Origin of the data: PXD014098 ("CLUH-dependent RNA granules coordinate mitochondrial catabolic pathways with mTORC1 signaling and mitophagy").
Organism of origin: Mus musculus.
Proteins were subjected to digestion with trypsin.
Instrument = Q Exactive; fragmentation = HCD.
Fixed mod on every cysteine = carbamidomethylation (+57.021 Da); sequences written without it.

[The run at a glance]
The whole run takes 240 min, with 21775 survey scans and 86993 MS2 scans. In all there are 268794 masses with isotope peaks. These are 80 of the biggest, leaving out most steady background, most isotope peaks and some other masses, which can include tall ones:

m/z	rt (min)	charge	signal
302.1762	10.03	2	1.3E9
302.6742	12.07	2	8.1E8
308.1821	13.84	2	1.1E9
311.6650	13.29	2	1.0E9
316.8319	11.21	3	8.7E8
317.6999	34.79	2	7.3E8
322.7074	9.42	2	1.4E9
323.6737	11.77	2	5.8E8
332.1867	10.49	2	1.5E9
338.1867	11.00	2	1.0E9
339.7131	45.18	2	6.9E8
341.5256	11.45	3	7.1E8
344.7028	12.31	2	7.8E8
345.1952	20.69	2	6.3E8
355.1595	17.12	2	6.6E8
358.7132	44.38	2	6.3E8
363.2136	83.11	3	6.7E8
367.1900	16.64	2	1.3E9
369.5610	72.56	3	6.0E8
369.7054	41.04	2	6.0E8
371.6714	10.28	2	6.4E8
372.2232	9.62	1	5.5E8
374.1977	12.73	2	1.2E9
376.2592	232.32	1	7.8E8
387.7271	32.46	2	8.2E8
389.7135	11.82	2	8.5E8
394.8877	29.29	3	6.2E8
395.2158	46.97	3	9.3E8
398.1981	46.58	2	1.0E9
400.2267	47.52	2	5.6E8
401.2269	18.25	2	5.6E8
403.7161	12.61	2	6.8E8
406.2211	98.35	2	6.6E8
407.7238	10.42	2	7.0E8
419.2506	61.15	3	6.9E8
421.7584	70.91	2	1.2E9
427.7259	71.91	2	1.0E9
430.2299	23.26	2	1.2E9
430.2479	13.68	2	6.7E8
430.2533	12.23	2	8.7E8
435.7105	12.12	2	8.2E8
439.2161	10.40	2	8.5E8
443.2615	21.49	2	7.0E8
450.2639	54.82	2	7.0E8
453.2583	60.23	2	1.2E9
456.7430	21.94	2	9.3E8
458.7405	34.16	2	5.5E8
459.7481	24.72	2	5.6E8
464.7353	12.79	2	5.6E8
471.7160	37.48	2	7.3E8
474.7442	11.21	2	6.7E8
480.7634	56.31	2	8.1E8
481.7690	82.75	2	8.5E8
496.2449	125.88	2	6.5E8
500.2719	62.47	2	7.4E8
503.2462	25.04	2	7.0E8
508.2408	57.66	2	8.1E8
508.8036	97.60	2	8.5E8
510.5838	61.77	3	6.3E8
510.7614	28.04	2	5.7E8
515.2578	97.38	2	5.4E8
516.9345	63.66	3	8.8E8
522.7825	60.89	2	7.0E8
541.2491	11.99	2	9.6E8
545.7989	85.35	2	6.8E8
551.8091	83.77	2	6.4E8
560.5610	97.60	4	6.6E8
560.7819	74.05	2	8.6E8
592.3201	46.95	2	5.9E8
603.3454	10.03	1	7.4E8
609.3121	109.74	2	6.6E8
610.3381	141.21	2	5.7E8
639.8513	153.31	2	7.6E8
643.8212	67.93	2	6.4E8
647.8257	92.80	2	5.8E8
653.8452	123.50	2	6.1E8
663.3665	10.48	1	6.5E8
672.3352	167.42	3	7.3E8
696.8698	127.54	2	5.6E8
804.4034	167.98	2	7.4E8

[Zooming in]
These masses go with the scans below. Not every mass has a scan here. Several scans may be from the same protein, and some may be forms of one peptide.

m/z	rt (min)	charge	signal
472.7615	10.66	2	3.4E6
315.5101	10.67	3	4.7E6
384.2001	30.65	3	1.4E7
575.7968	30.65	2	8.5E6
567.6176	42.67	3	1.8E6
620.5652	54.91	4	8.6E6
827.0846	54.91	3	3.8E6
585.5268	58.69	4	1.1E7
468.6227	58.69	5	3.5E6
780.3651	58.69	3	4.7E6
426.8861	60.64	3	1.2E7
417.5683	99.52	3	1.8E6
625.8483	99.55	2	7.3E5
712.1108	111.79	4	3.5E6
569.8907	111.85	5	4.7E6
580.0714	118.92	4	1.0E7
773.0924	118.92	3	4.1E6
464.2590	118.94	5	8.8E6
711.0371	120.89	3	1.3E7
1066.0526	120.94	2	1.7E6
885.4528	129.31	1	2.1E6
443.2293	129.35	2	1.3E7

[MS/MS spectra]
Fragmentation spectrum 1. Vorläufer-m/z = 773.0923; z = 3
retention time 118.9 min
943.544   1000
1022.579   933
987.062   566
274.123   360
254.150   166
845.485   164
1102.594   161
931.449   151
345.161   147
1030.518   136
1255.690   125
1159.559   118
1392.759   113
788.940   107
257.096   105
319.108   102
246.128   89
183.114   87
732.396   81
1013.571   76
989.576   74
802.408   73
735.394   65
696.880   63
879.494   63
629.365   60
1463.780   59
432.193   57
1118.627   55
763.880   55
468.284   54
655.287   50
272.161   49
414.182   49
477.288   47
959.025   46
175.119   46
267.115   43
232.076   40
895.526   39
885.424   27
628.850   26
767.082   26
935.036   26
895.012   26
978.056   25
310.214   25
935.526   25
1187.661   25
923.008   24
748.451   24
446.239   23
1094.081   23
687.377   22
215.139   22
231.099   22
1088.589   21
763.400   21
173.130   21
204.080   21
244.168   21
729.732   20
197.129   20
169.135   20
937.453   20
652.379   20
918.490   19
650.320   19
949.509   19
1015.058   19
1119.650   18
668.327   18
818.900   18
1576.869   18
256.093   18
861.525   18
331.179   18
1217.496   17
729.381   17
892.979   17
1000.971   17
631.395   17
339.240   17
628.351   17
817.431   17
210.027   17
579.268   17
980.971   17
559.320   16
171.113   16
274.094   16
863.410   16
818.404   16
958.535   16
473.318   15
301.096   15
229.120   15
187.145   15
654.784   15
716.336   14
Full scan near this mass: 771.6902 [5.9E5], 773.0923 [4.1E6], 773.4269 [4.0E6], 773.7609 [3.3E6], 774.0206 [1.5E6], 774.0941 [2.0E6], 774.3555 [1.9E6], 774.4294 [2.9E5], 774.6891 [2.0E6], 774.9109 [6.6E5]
Interpretation: LCASPVLLAHHEQLFQVARK (confidence 99%)
From: Proline dehydrogenase 1, mitochondrial (Prodh, Q9WU79)
What each peak is: y4 473.32; y6 748.45; y7 861.53; y8 989.58; y9 1118.63; y10 1255.69; y10++ 628.35; y11 1392.76; y11++ 696.88; y12 1463.78; y12++ 732.40; y13 1576.87; y13++ 788.94; y14++ 845.49; y15++ 895.01; y16++ 943.54; y17++ 987.06; y18++ 1022.58; y19++ 1102.59; y19+++ 735.39; b2 274.12; b3 345.16; b4 432.19; y16-NH3++ 935.04; y17-H2O++ 978.06; y18-H2O++ 1013.57; y19-NH3++ 1094.08; b4-H2O 414.18; a2 246.13; precursor-H2O+++ 767.08; internal PV-CO 169.14; internal VA 171.11; internal PV 197.13; internal CA-CO 204.08; internal CA 232.08; internal CAS-H2O 301.10; internal PVL 310.21; internal CAS 319.11; internal FQVA 446.24; internal PVLLAH 631.40

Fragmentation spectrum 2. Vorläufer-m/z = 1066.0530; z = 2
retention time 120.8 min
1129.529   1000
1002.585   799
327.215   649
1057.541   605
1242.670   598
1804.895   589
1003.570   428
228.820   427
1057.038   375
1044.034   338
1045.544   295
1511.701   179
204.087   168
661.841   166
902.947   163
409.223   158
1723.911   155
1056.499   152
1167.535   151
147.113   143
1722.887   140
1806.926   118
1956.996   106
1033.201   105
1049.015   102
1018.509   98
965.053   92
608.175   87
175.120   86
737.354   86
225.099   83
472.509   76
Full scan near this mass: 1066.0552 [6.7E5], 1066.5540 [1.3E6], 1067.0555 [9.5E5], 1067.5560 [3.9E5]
Interpretation: AVRPPVPAVDFTNTQEAYR (confidence 90%)
From: Proline dehydrogenase 1, mitochondrial (Prodh, Q9WU79)
What each peak is: y1 175.12; y3 409.22; y9 1129.53; y13 1511.70; y16 1804.90; y16++ 902.95; b3 327.22; b10 1002.59; b16 1722.89; b18 1957.00; precursor-H2O++ 1057.04; precursor-NH3++ 1057.54

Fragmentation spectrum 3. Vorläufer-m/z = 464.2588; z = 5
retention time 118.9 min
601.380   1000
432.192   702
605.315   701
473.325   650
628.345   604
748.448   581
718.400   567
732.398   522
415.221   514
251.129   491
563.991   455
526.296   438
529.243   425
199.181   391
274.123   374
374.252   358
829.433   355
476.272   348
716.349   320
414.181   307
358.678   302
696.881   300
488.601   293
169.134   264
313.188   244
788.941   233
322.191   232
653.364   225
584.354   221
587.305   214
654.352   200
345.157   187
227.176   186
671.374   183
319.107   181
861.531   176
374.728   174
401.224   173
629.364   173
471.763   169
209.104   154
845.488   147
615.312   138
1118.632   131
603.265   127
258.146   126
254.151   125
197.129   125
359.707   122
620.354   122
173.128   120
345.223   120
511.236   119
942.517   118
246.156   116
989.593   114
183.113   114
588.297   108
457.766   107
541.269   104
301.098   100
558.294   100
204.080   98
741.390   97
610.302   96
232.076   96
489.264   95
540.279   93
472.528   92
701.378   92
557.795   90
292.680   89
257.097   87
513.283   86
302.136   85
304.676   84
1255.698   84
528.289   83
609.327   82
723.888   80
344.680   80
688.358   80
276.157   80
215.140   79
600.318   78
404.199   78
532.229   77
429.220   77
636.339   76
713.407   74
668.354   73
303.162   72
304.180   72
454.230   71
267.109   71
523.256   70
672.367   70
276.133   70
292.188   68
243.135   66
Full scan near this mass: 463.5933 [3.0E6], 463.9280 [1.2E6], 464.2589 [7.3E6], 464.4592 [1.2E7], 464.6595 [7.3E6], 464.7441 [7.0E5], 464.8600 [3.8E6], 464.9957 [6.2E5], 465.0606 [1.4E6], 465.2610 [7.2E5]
The same neutral mass as scan 1, at another charge and at about the same time. Shared peaks include that scan's y8, y9, y10, y10++, y11++, y12++, y13++ and y14++.
Interpretation: LCASPVLLAHHEQLFQVARK (confidence 99%)
From: Proline dehydrogenase 1, mitochondrial (Prodh, Q9WU79)
What each peak is: y3 374.25; y4 473.33; y5 601.38; y6 748.45; y6++ 374.73; y7 861.53; y8 989.59; y9 1118.63; y10 1255.70; y10++ 628.35; y11++ 696.88; y12++ 732.40; y12+++ 488.60; y13++ 788.94; y13+++ 526.30; y14++ 845.49; y14+++ 563.99; y16+++ 629.36; b2 274.12; b3 345.16; b4 432.19; b5 529.24; b11++ 600.32; y5-NH3 584.35; y5-NH3++ 292.68; y12-NH3++ 723.89; b4-H2O 414.18; b5-H2O 511.24; b6-H2O 610.30; a4 404.20; internal PV-CO 169.13; internal PV 197.13; internal LL-CO 199.18; internal CA-CO 204.08; internal AH 209.10; internal LL 227.18; internal CA 232.08; internal HE 267.11; internal FQ 276.13; internal CAS-H2O 301.10; internal CAS 319.11; internal LAH 322.19; internal HHEQ 532.23

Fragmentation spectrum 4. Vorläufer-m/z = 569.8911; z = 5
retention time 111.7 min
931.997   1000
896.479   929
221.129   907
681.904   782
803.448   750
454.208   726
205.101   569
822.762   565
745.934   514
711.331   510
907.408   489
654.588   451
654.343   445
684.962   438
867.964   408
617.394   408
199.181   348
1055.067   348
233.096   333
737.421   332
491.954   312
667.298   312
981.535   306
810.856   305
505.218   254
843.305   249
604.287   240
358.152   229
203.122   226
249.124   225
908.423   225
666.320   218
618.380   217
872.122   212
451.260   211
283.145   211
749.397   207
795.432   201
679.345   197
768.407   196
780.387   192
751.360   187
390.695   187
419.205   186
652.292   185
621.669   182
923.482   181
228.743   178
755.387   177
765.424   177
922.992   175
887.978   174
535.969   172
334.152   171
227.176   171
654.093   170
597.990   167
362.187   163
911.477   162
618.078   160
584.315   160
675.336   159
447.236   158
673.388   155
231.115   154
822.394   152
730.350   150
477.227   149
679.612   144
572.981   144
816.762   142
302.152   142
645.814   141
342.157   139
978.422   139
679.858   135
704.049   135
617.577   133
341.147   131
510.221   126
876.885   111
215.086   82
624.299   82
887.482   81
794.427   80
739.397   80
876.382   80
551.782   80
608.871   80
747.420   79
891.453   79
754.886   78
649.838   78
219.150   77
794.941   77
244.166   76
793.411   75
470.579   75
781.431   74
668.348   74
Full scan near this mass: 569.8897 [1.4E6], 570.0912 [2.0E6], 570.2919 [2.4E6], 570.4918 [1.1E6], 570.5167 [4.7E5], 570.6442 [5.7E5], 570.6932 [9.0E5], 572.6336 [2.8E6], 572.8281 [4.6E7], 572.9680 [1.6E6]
Interpretation: MTFYGHFVAGEDQESIRPLIRHNK (confidence 99%)
From: Proline dehydrogenase 1, mitochondrial (Prodh, Q9WU79)
What each peak is: y11++ 681.90; y12++ 745.93; y13++ 803.45; y13+++ 535.97; y14++ 867.96; y15++ 896.48; y15+++ 597.99; y16++ 932.00; y16+++ 621.67; y17++ 981.54; y18++ 1055.07; y19+++ 749.40; y20+++ 768.41; y21+++ 822.76; b2 233.10; y10-NH3++ 608.87; y11-NH3++ 673.39; y12-NH3++ 737.42; y13-NH3++ 794.94; y15-H2O++ 887.48; y16-H2O++ 922.99; y16-NH3++ 923.48; b2-H2O 215.09; a2 205.10; internal GHF 342.16; internal YGH 358.15; internal FYGH 505.22; internal PLIRH 617.39

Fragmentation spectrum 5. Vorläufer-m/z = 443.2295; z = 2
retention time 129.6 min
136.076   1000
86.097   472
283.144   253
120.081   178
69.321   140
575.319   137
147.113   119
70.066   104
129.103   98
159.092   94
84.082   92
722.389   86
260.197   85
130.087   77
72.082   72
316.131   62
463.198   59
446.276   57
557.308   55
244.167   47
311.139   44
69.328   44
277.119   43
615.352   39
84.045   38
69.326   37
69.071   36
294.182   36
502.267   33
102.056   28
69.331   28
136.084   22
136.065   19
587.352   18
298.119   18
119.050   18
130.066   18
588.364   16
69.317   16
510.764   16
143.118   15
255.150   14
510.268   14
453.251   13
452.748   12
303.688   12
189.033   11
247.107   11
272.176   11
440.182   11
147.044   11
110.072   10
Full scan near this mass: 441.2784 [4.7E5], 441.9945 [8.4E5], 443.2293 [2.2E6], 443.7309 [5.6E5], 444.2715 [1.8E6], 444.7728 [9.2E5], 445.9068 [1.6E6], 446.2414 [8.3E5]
Interpretation: YFM(+15.99)APLK (confidence 90%)
From: Guanine nucleotide exchange factor VAV3 (Vav3, Q9R0C8)
What each peak is: y1 147.11; y2 260.20; y5 575.32; y6 722.39; b2 311.14; y1-H2O 129.10; y1-NH3 130.09; a2 283.14; internal M(+15.99)AP 316.13; internal FM(+15.99)AP 463.20; immonium P 70.07; immonium K-NH3 84.08; immonium L/I 86.10; immonium F 120.08; immonium Y 136.08

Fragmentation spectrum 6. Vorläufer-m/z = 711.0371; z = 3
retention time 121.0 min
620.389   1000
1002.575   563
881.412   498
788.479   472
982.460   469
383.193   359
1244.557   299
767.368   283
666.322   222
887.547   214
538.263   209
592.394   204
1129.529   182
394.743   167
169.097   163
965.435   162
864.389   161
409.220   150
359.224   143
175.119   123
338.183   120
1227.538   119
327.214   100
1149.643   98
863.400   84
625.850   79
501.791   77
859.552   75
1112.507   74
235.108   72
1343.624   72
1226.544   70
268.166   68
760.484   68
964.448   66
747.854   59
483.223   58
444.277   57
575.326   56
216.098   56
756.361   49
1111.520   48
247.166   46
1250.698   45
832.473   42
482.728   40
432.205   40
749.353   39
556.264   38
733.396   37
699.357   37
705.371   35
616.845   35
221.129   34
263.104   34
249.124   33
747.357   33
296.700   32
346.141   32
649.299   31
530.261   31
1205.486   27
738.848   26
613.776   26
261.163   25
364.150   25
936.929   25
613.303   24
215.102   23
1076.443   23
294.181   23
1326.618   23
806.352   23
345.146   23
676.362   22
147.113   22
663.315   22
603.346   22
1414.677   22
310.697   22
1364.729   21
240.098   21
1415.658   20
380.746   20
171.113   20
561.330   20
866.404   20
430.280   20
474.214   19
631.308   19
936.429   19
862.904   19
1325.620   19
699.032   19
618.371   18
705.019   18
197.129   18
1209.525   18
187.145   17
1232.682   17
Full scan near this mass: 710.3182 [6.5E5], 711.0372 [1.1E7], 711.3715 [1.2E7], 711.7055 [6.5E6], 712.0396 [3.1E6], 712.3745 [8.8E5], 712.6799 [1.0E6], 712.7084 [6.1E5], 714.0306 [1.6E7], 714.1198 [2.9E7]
Same neutral mass as scan 2, in a different charge state and at about the same time. Shared peaks include scan 2's b3, b10, y1, y3 and y9.
Interpretation: AVRPPVPAVDFTNTQEAYR (confidence 99%)
From: Proline dehydrogenase 1, mitochondrial (Prodh, Q9WU79)
What each peak is: y1 175.12; y2 338.18; y3 409.22; y4 538.26; y5 666.32; y6 767.37; y7 881.41; y8 982.46; y9 1129.53; y10 1244.56; y11 1343.62; y13++ 756.36; b2 171.11; b3 327.21; b5++ 261.16; b6 620.39; b6++ 310.70; b7++ 359.22; b8 788.48; b8++ 394.74; b9 887.55; b9++ 444.28; b10 1002.58; b10++ 501.79; b11 1149.64; b11++ 575.33; b12 1250.70; b12++ 625.85; b13 1364.73; b14++ 733.40; y5-NH3 649.30; y6-H2O 749.35; y7-H2O 863.40; y7-NH3 864.39; y7-H2O++ 432.21; y8-H2O 964.45; y8-NH3 965.44; y8-H2O++ 482.73; y8-NH3++ 483.22; y9-H2O 1111.52; y9-NH3 1112.51; y9-H2O++ 556.26; y10-H2O 1226.54; y10-NH3 1227.54; y10-H2O++ 613.78; y11-H2O 1325.62; y11-H2O++ 663.32; y13-H2O++ 747.36; y13-NH3++ 747.85; b12-H2O 1232.68; b12-H2O++ 616.85; a6 592.39; a8 760.48; a9 859.55; internal PA 169.10; internal PV 197.13; internal VD 215.10; internal TN 216.10; internal FT-CO 221.13; internal AY 235.11; internal FT 249.12; internal DF 263.10; internal VPA 268.17; internal PPV 294.18; internal DFT-H2O 346.14; internal DFT 364.15; internal PAVD 383.19; internal PAVDF 530.26; internal PAVDFT 631.31; y11-H2O isotope 1326.62

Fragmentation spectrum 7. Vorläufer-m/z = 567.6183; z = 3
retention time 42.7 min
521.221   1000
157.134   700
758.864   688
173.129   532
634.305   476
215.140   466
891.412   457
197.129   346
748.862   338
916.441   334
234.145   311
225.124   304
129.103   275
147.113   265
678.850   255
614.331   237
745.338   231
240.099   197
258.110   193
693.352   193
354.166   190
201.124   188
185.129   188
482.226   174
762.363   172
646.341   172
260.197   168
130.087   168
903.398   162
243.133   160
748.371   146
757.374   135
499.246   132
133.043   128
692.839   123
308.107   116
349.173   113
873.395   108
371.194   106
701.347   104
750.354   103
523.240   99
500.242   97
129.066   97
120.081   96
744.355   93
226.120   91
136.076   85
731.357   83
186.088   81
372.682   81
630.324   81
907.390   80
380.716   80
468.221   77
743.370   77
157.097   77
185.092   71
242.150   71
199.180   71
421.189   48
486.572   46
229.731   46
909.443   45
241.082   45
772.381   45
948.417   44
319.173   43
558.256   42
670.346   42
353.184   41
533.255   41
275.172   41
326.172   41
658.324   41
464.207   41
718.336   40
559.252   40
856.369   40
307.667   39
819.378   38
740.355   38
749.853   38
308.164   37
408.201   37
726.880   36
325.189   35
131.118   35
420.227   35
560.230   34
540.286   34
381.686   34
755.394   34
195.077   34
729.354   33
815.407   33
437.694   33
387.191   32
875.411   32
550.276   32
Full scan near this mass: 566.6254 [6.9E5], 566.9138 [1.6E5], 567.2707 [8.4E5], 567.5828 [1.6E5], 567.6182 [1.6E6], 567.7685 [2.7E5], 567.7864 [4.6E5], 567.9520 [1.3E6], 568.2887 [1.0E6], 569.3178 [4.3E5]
Interpretation: ALCSLRQEEPQNQK (confidence 99%)
From: Protein PML (Pml, Q60953)
What each peak is: y1 147.11; y2 275.17; y5 614.33; y5++ 307.67; y6 743.37; y11++ 678.85; y12++ 758.86; y13++ 815.41; b2 185.13; y1-H2O 129.10; y1-NH3 130.09; y12-H2O++ 749.85; y12-NH3++ 750.35; a2 157.13; internal PQNQ 468.22; immonium C(cam) 133.04

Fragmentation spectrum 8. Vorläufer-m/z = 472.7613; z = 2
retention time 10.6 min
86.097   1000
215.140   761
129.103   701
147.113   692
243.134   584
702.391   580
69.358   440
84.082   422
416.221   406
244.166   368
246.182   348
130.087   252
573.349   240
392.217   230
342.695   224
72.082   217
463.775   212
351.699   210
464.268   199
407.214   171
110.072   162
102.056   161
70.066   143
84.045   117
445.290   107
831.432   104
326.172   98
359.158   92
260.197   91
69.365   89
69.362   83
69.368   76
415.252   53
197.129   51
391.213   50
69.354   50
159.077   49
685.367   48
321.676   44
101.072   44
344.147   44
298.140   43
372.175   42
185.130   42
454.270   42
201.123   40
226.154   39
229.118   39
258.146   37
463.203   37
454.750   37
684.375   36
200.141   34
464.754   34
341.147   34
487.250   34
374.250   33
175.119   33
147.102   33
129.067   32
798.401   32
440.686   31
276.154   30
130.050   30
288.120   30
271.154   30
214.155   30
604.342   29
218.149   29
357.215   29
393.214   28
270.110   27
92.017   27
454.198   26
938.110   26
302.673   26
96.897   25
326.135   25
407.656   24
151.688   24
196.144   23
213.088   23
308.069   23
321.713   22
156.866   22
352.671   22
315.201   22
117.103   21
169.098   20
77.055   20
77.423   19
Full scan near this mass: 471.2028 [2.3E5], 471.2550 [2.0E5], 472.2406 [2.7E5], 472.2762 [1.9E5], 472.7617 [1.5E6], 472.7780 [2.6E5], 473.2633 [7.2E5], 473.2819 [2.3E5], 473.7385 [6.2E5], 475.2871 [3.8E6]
Interpretation: LEEQARAK (confidence 99%)
From: Src substrate cortactin (Cttn, Q60598)
What each peak is: y1 147.11; y2 218.15; y3 374.25; y4 445.29; y5 573.35; y6 702.39; y6++ 351.70; y7 831.43; y7++ 416.22; b2 243.13; b3 372.18; b7 798.40; y1-H2O 129.10; y1-NH3 130.09; y2-H2O 200.14; y2-NH3 201.12; y6-H2O 684.38; y6-NH3 685.37; y6-H2O++ 342.70; y7-H2O++ 407.21; a2 215.14; immonium E-H2O 84.05; immonium K-NH3 84.08; immonium L/I 86.10; immonium Q 101.07; immonium E 102.06

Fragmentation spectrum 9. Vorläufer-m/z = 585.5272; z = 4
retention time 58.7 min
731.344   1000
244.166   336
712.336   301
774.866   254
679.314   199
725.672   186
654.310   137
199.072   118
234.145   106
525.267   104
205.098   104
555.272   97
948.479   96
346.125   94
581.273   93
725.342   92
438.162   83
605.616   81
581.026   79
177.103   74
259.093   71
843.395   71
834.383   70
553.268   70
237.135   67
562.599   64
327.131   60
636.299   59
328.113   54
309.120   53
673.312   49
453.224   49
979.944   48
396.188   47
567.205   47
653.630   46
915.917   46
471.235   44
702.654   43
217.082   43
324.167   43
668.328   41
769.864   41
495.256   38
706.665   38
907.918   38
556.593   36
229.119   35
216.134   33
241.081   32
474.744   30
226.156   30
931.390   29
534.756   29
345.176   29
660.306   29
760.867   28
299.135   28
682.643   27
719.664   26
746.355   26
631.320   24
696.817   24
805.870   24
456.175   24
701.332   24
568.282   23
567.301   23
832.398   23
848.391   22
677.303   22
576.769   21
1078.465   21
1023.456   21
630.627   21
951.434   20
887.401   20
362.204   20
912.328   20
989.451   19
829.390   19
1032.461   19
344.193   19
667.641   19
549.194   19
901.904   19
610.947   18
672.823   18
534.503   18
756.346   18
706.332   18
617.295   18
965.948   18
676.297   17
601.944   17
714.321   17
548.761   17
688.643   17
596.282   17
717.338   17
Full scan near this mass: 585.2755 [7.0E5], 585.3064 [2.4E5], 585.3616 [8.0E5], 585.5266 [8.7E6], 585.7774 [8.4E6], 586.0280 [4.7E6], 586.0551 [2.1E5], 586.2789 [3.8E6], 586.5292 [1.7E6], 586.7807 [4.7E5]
Interpretation: FGVEQDRMDRSAVGHEYQSK (confidence 99%)
From: Src substrate cortactin (Cttn, Q60598)
What each peak is: y2 234.15; y3 362.20; y4 525.27; y5 654.31; y6++ 396.19; y7 848.39; y10++ 553.27; y11++ 631.32; y14+++ 555.27; y16+++ 636.30; y17+++ 679.31; y18+++ 712.34; y18++++ 534.50; y19+++ 731.34; y19++++ 548.76; b2 205.10; b6 676.30; b7 832.40; b9 1078.47; b12++ 696.82; b13++ 746.36; b14++ 774.87; b15++ 843.40; b15+++ 562.60; b16++ 907.92; b16+++ 605.62; b17++ 989.45; b18+++ 702.65; y2-H2O 216.13; y3-H2O 344.19; y3-NH3 345.18; b15-H2O++ 834.38; a2 177.10; precursor-H2O++++ 581.03; precursor-NH3++++ 581.27; internal VE 229.12; y18++++ isotope 534.76

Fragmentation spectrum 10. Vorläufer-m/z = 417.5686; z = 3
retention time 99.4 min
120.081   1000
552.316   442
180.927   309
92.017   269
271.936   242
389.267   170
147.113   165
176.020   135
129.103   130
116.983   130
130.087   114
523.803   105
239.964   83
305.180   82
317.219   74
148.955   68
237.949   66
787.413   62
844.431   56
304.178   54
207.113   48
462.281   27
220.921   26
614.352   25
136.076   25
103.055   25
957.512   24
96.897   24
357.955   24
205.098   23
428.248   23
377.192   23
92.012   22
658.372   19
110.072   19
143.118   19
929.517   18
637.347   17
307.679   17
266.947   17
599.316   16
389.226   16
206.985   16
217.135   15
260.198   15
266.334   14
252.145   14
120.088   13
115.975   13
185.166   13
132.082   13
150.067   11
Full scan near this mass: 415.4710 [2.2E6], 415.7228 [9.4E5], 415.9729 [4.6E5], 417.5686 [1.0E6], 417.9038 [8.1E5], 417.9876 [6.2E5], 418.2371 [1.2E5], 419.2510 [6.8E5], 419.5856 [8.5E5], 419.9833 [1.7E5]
Interpretation: FGYRLPAEGLK (confidence 99%)
From: E3 ubiquitin-protein ligase RNF13 (Rnf13, O54965)
What each peak is: y1 147.11; y2 260.20; y3 317.22; y6 614.35; y6++ 307.68; y9++ 523.80; y10++ 552.32; b2 205.10; b5 637.35; y1-H2O 129.10; y1-NH3 130.09; y4-H2O 428.25; internal GYR 377.19; immonium F 120.08; immonium Y 136.08

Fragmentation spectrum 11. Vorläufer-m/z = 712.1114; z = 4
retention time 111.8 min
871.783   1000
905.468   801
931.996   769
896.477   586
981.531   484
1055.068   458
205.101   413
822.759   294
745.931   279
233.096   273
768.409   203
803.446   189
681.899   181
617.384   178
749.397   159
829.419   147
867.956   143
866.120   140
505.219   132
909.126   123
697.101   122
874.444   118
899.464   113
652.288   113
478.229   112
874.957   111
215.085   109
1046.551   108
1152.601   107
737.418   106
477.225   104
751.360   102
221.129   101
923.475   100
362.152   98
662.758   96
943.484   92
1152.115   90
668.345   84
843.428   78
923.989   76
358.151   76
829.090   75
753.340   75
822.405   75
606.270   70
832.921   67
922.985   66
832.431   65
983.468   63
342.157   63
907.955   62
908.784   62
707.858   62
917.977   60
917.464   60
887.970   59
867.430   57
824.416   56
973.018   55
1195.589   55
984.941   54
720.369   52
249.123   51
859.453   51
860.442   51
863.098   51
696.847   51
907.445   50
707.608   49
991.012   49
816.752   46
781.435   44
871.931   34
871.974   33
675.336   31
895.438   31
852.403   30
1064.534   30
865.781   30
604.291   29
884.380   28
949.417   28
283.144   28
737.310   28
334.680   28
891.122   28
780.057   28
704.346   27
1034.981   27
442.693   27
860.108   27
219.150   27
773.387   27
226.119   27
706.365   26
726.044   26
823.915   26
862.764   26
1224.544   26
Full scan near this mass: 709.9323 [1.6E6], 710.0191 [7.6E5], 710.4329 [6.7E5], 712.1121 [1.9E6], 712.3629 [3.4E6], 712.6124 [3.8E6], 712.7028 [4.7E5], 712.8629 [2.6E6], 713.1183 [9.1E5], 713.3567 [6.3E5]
Same neutral mass as scan 4, at another charge and at about the same time. The peaks in common include scan 4's y14++, y15++, y16++, y17++, y18++, y19+++, y20+++ and y21+++.
Interpretation: MTFYGHFVAGEDQESIRPLIRHNK (confidence 99%)
From: Proline dehydrogenase 1, mitochondrial (Prodh, Q9WU79)
What each peak is: y10++ 617.38; y11++ 681.90; y12++ 745.93; y13++ 803.45; y14++ 867.96; y15++ 896.48; y16++ 932.00; y17++ 981.53; y18++ 1055.07; y19+++ 749.40; y20++ 1152.12; y20+++ 768.41; y21+++ 822.76; y22+++ 871.78; y23+++ 905.47; b2 233.10; b6 737.31; b7 884.38; b7++ 442.69; b17++ 984.94; b21+++ 816.75; y12-NH3++ 737.42; y14-NH3++ 859.45; y15-NH3++ 887.97; y16-H2O++ 922.99; y16-NH3++ 923.48; y17-NH3++ 973.02; y18-NH3++ 1046.55; b2-H2O 215.09; b3-H2O 362.15; a2 205.10; precursor-H2O++++ 707.61; precursor-NH3++++ 707.86; internal TF-CO 221.13; internal TF 249.12; internal GHF 342.16; internal YGH 358.15; internal FYGH 505.22

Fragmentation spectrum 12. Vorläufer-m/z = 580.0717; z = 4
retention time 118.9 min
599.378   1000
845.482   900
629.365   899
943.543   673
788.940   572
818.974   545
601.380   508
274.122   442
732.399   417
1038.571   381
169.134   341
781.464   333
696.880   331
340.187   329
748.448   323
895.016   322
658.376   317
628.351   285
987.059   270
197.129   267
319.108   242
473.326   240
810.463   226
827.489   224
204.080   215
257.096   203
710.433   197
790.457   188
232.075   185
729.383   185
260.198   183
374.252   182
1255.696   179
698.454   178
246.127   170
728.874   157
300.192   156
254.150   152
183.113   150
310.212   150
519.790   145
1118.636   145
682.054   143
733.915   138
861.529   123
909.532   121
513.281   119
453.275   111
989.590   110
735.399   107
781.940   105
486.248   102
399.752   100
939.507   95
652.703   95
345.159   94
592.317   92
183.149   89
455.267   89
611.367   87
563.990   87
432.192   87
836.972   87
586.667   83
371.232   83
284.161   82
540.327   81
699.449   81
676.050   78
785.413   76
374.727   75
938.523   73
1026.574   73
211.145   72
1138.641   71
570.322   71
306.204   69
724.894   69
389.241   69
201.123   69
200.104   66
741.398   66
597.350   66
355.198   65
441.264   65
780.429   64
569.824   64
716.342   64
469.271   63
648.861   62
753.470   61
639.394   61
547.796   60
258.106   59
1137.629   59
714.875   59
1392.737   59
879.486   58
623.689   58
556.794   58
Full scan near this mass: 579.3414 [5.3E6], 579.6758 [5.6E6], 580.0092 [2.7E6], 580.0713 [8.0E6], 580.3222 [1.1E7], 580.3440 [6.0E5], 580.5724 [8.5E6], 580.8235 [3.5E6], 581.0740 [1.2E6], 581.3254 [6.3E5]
Same neutral mass as scan 3, in a different charge state and at about the same time. The peaks in common include scan 3's y10, y10++, y11++, y12++, y13++, y14++, y14+++ and y16+++.
Interpretation: LCASPVLLAHHEQLFQVARK (confidence 99%)
From: Proline dehydrogenase 1, mitochondrial (Prodh, Q9WU79)
What each peak is: y3 374.25; y5 601.38; y6 748.45; y6++ 374.73; y7 861.53; y8 989.59; y9 1118.64; y10 1255.70; y10++ 628.35; y11++ 696.88; y12++ 732.40; y13++ 788.94; y14++ 845.48; y14+++ 563.99; y15++ 895.02; y16++ 943.54; y16+++ 629.37; y17++ 987.06; y17+++ 658.38; y18+++ 682.05; y19+++ 735.40; b2 274.12; b3 345.16; b4 432.19; b7 741.40; b13++ 728.87; b13+++ 486.25; b14++ 785.41; y13-NH3++ 780.43; y14-NH3++ 836.97; a2 246.13; internal PV-CO 169.13; internal PV 197.13; internal CA-CO 204.08; internal CA 232.08; internal SPV 284.16; internal PVL 310.21; internal CAS 319.11; internal ASPV 355.20
Probably mixed in: VGLNRVAAQEVPIEIK, charge 3, m/z 579.34; its peaks: y2 260.20; y3 389.24; b5 540.33; y5 599.38; b6 639.39; b7 710.43; b8 781.46; y7 827.49; b9 909.53; b10 1038.57

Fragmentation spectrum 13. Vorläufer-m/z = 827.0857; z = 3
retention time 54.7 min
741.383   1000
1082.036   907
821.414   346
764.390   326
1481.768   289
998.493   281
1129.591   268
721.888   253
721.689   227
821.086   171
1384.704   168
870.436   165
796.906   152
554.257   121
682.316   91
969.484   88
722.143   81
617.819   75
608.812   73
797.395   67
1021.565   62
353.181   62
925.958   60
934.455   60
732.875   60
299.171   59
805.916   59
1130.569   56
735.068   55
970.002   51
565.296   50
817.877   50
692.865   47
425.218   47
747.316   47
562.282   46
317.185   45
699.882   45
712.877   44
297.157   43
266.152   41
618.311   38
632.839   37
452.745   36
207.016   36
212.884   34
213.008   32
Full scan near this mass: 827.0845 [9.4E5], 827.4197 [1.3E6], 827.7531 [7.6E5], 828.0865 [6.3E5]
Interpretation: STKPQAQEQPPASPEALRGCGAAK (confidence 90%)
From: Proline dehydrogenase 1, mitochondrial (Prodh, Q9WU79)
What each peak is: y11 1129.59; y11++ 565.30; y12++ 608.81; y14 1384.70; y14++ 692.87; y15 1481.77; y19++ 969.48; y21++ 1082.04; y22+++ 764.39; b3 317.19; b7 741.38; b8 870.44; b9 998.49; y15-NH3++ 732.88; y16-NH3++ 796.91; b3-H2O 299.17; precursor-H2O+++ 821.09; precursor-NH3+++ 821.41; internal PPA 266.15; internal PQA 297.16; internal PPAS 353.18; internal PQAQ 425.22; internal PQAQE 554.26; internal PQAQEQ 682.32

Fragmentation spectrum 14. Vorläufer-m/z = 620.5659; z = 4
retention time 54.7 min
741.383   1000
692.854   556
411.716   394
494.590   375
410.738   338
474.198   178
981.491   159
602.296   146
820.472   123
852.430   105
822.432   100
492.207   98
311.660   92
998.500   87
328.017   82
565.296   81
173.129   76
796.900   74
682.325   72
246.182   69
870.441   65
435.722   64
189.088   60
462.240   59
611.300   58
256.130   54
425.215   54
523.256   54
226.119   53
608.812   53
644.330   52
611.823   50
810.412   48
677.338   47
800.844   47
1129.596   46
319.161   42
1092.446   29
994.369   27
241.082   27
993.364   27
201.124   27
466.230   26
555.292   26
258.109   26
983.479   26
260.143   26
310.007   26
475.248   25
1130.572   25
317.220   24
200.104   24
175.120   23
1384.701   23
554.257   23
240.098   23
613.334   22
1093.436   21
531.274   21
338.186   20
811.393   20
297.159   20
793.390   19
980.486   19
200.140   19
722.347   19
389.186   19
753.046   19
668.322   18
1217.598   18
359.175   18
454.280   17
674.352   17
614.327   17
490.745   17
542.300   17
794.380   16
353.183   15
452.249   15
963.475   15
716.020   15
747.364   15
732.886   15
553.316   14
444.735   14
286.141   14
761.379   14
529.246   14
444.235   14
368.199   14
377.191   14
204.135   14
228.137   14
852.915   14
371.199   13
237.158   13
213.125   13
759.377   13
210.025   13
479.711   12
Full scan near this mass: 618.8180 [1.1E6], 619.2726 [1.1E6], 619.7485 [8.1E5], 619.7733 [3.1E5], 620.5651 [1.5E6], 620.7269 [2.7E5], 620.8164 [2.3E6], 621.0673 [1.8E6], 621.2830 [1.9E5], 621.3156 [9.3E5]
The same neutral mass as scan 13, at another charge and at about the same time. The peaks in common include that scan's b7, b8, b9, y11, y11++, y12++, y14 and y14++.
Interpretation: STKPQAQEQPPASPEALRGCGAAK (confidence 90%)
From: Proline dehydrogenase 1, mitochondrial (Prodh, Q9WU79)
What each peak is: y9++ 452.25; y11 1129.60; y11++ 565.30; y11+++ 377.19; y12++ 608.81; y13++ 644.33; y14 1384.70; y14++ 692.85; y14+++ 462.24; y15+++ 494.59; b2 189.09; b5 542.30; b6 613.33; b7 741.38; b7++ 371.20; b8 870.44; b8++ 435.72; b9 998.50; y2-H2O 200.14; y2-NH3 201.12; y16-NH3++ 796.90; b8-H2O 852.43; b9-H2O 980.49; b9-H2O++ 490.75; internal QA 200.10; internal PQ 226.12; internal QE-H2O 240.10; internal PAS 256.13; internal QE 258.11; internal PQA 297.16; internal PPAS 353.18; internal PQAQ 425.22; internal PQAQE 554.26

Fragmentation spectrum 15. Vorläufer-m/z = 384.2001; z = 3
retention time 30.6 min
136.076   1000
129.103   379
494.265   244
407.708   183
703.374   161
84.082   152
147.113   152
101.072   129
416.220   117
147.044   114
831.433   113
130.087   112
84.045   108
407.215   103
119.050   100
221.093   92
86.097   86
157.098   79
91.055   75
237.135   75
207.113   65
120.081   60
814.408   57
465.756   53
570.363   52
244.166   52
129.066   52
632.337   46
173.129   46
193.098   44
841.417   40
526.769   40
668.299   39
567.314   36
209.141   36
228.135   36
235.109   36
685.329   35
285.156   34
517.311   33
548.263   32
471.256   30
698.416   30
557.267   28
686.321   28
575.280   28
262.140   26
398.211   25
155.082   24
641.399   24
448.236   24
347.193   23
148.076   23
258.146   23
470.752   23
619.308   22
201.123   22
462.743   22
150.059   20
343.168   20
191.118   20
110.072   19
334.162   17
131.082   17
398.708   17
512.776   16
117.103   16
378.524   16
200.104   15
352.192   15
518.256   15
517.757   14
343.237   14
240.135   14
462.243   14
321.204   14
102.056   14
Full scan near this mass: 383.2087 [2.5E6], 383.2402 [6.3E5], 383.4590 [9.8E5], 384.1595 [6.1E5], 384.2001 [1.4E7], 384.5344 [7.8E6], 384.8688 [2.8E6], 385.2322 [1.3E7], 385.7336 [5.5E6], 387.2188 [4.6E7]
Interpretation: YGVQADRVDK (confidence 99%)
From: Src substrate cortactin (Cttn, Q60598)
What each peak is: y1 147.11; y2 262.14; y4 517.31; y5 632.34; y6 703.37; y6++ 352.19; y7 831.43; y7++ 416.22; y8++ 465.76; y9++ 494.27; b2 221.09; y1-H2O 129.10; y1-NH3 130.09; y7-NH3 814.41; y7-H2O++ 407.22; y7-NH3++ 407.71; a2 193.10; precursor-NH3+++ 378.52; internal GV 157.10; internal QA 200.10; internal VQ 228.14; internal GVQ 285.16; immonium Q-NH3 84.05; immonium K-NH3 84.08; immonium Q 101.07; immonium Y 136.08

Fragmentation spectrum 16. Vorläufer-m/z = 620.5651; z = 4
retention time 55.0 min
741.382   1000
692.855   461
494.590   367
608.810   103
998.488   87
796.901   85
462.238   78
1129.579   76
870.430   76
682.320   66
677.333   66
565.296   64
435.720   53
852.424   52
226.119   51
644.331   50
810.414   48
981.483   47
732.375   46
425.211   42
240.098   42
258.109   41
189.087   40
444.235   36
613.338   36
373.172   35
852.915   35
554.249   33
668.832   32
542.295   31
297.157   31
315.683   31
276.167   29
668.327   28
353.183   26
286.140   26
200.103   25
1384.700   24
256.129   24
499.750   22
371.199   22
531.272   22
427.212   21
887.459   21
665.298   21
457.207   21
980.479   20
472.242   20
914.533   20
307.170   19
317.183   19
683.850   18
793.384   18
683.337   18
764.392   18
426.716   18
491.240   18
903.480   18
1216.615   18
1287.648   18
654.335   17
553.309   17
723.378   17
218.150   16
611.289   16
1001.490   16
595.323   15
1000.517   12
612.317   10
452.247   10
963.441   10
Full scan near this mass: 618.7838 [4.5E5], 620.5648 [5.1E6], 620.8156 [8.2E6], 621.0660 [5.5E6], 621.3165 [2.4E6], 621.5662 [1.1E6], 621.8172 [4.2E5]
The same precursor as scan 14 and at about the same time. Shared peaks include scan 14's y11, y11++, y12++, y13++, y14, y14++, y14+++ and y15+++.
Interpretation: STKPQAQEQPPASPEALRGCGAAK (confidence 99%)
From: Proline dehydrogenase 1, mitochondrial (Prodh, Q9WU79)
What each peak is: y2 218.15; y9 903.48; y9++ 452.25; y11 1129.58; y11++ 565.30; y12 1216.62; y12++ 608.81; y13 1287.65; y13++ 644.33; y14 1384.70; y14++ 692.86; y14+++ 462.24; y15+++ 494.59; y22+++ 764.39; b2 189.09; b3 317.18; b5 542.30; b6 613.34; b6++ 307.17; b7 741.38; b7++ 371.20; b8 870.43; b8++ 435.72; b9 998.49; b9++ 499.75; y14-H2O++ 683.85; y15-H2O++ 732.38; y16-NH3++ 796.90; b6-H2O 595.32; b7-H2O 723.38; b8-H2O 852.42; b8-H2O++ 426.72; b8-NH3++ 427.21; b9-H2O 980.48; b9-NH3++ 491.24; internal QA 200.10; internal PQ 226.12; internal QE-H2O 240.10; internal PAS 256.13; internal QE 258.11; internal PQA 297.16; internal PPAS 353.18; internal QAQE 457.21; internal PQAQEQ 682.32

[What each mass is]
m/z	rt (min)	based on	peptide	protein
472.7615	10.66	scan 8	LEEQARAK	Cttn
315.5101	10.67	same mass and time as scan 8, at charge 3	LEEQARAK	Cttn
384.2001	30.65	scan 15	YGVQADRVDK	Cttn
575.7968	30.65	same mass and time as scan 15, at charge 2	YGVQADRVDK	Cttn
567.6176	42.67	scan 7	ALCSLRQEEPQNQK	Pml
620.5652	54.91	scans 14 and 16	STKPQAQEQPPASPEALRGCGAAK	Prodh
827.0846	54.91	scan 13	STKPQAQEQPPASPEALRGCGAAK	Prodh
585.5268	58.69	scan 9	FGVEQDRMDRSAVGHEYQSK	Cttn
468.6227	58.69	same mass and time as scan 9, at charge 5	FGVEQDRMDRSAVGHEYQSK	Cttn
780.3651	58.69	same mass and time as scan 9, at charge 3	FGVEQDRMDRSAVGHEYQSK	Cttn
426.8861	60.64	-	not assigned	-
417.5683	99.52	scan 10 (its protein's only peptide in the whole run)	FGYRLPAEGLK	Rnf13 (rests on one peptide)
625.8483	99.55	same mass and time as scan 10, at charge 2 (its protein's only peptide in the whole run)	FGYRLPAEGLK	Rnf13 (rests on one peptide)
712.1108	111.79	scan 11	MTFYGHFVAGEDQESIRPLIRHNK	Prodh
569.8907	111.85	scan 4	MTFYGHFVAGEDQESIRPLIRHNK	Prodh
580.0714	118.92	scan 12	LCASPVLLAHHEQLFQVARK	Prodh
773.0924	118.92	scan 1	LCASPVLLAHHEQLFQVARK	Prodh
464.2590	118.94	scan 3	LCASPVLLAHHEQLFQVARK	Prodh
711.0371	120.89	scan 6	AVRPPVPAVDFTNTQEAYR	Prodh
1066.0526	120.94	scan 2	AVRPPVPAVDFTNTQEAYR	Prodh
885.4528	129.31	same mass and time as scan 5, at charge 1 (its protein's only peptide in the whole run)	YFM(+15.99)APLK	Vav3 (rests on one peptide)
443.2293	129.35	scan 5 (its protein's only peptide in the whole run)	YFM(+15.99)APLK	Vav3 (rests on one peptide)

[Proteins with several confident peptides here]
- Scans 1, 2, 3, 4, 6, 11, 12, 13, 14 and 16: 4 peptides of Proline dehydrogenase 1, mitochondrial (Prodh, Q9WU79). These scans cover residues 20-62, 78-97 and 110-133 of its 599 residues.
- Scans 8, 9 and 15: 3 peptides of Src substrate cortactin (Cttn, Q60598). These scans cover residues 88-107, 162-171 and 391-398 of its 546 residues.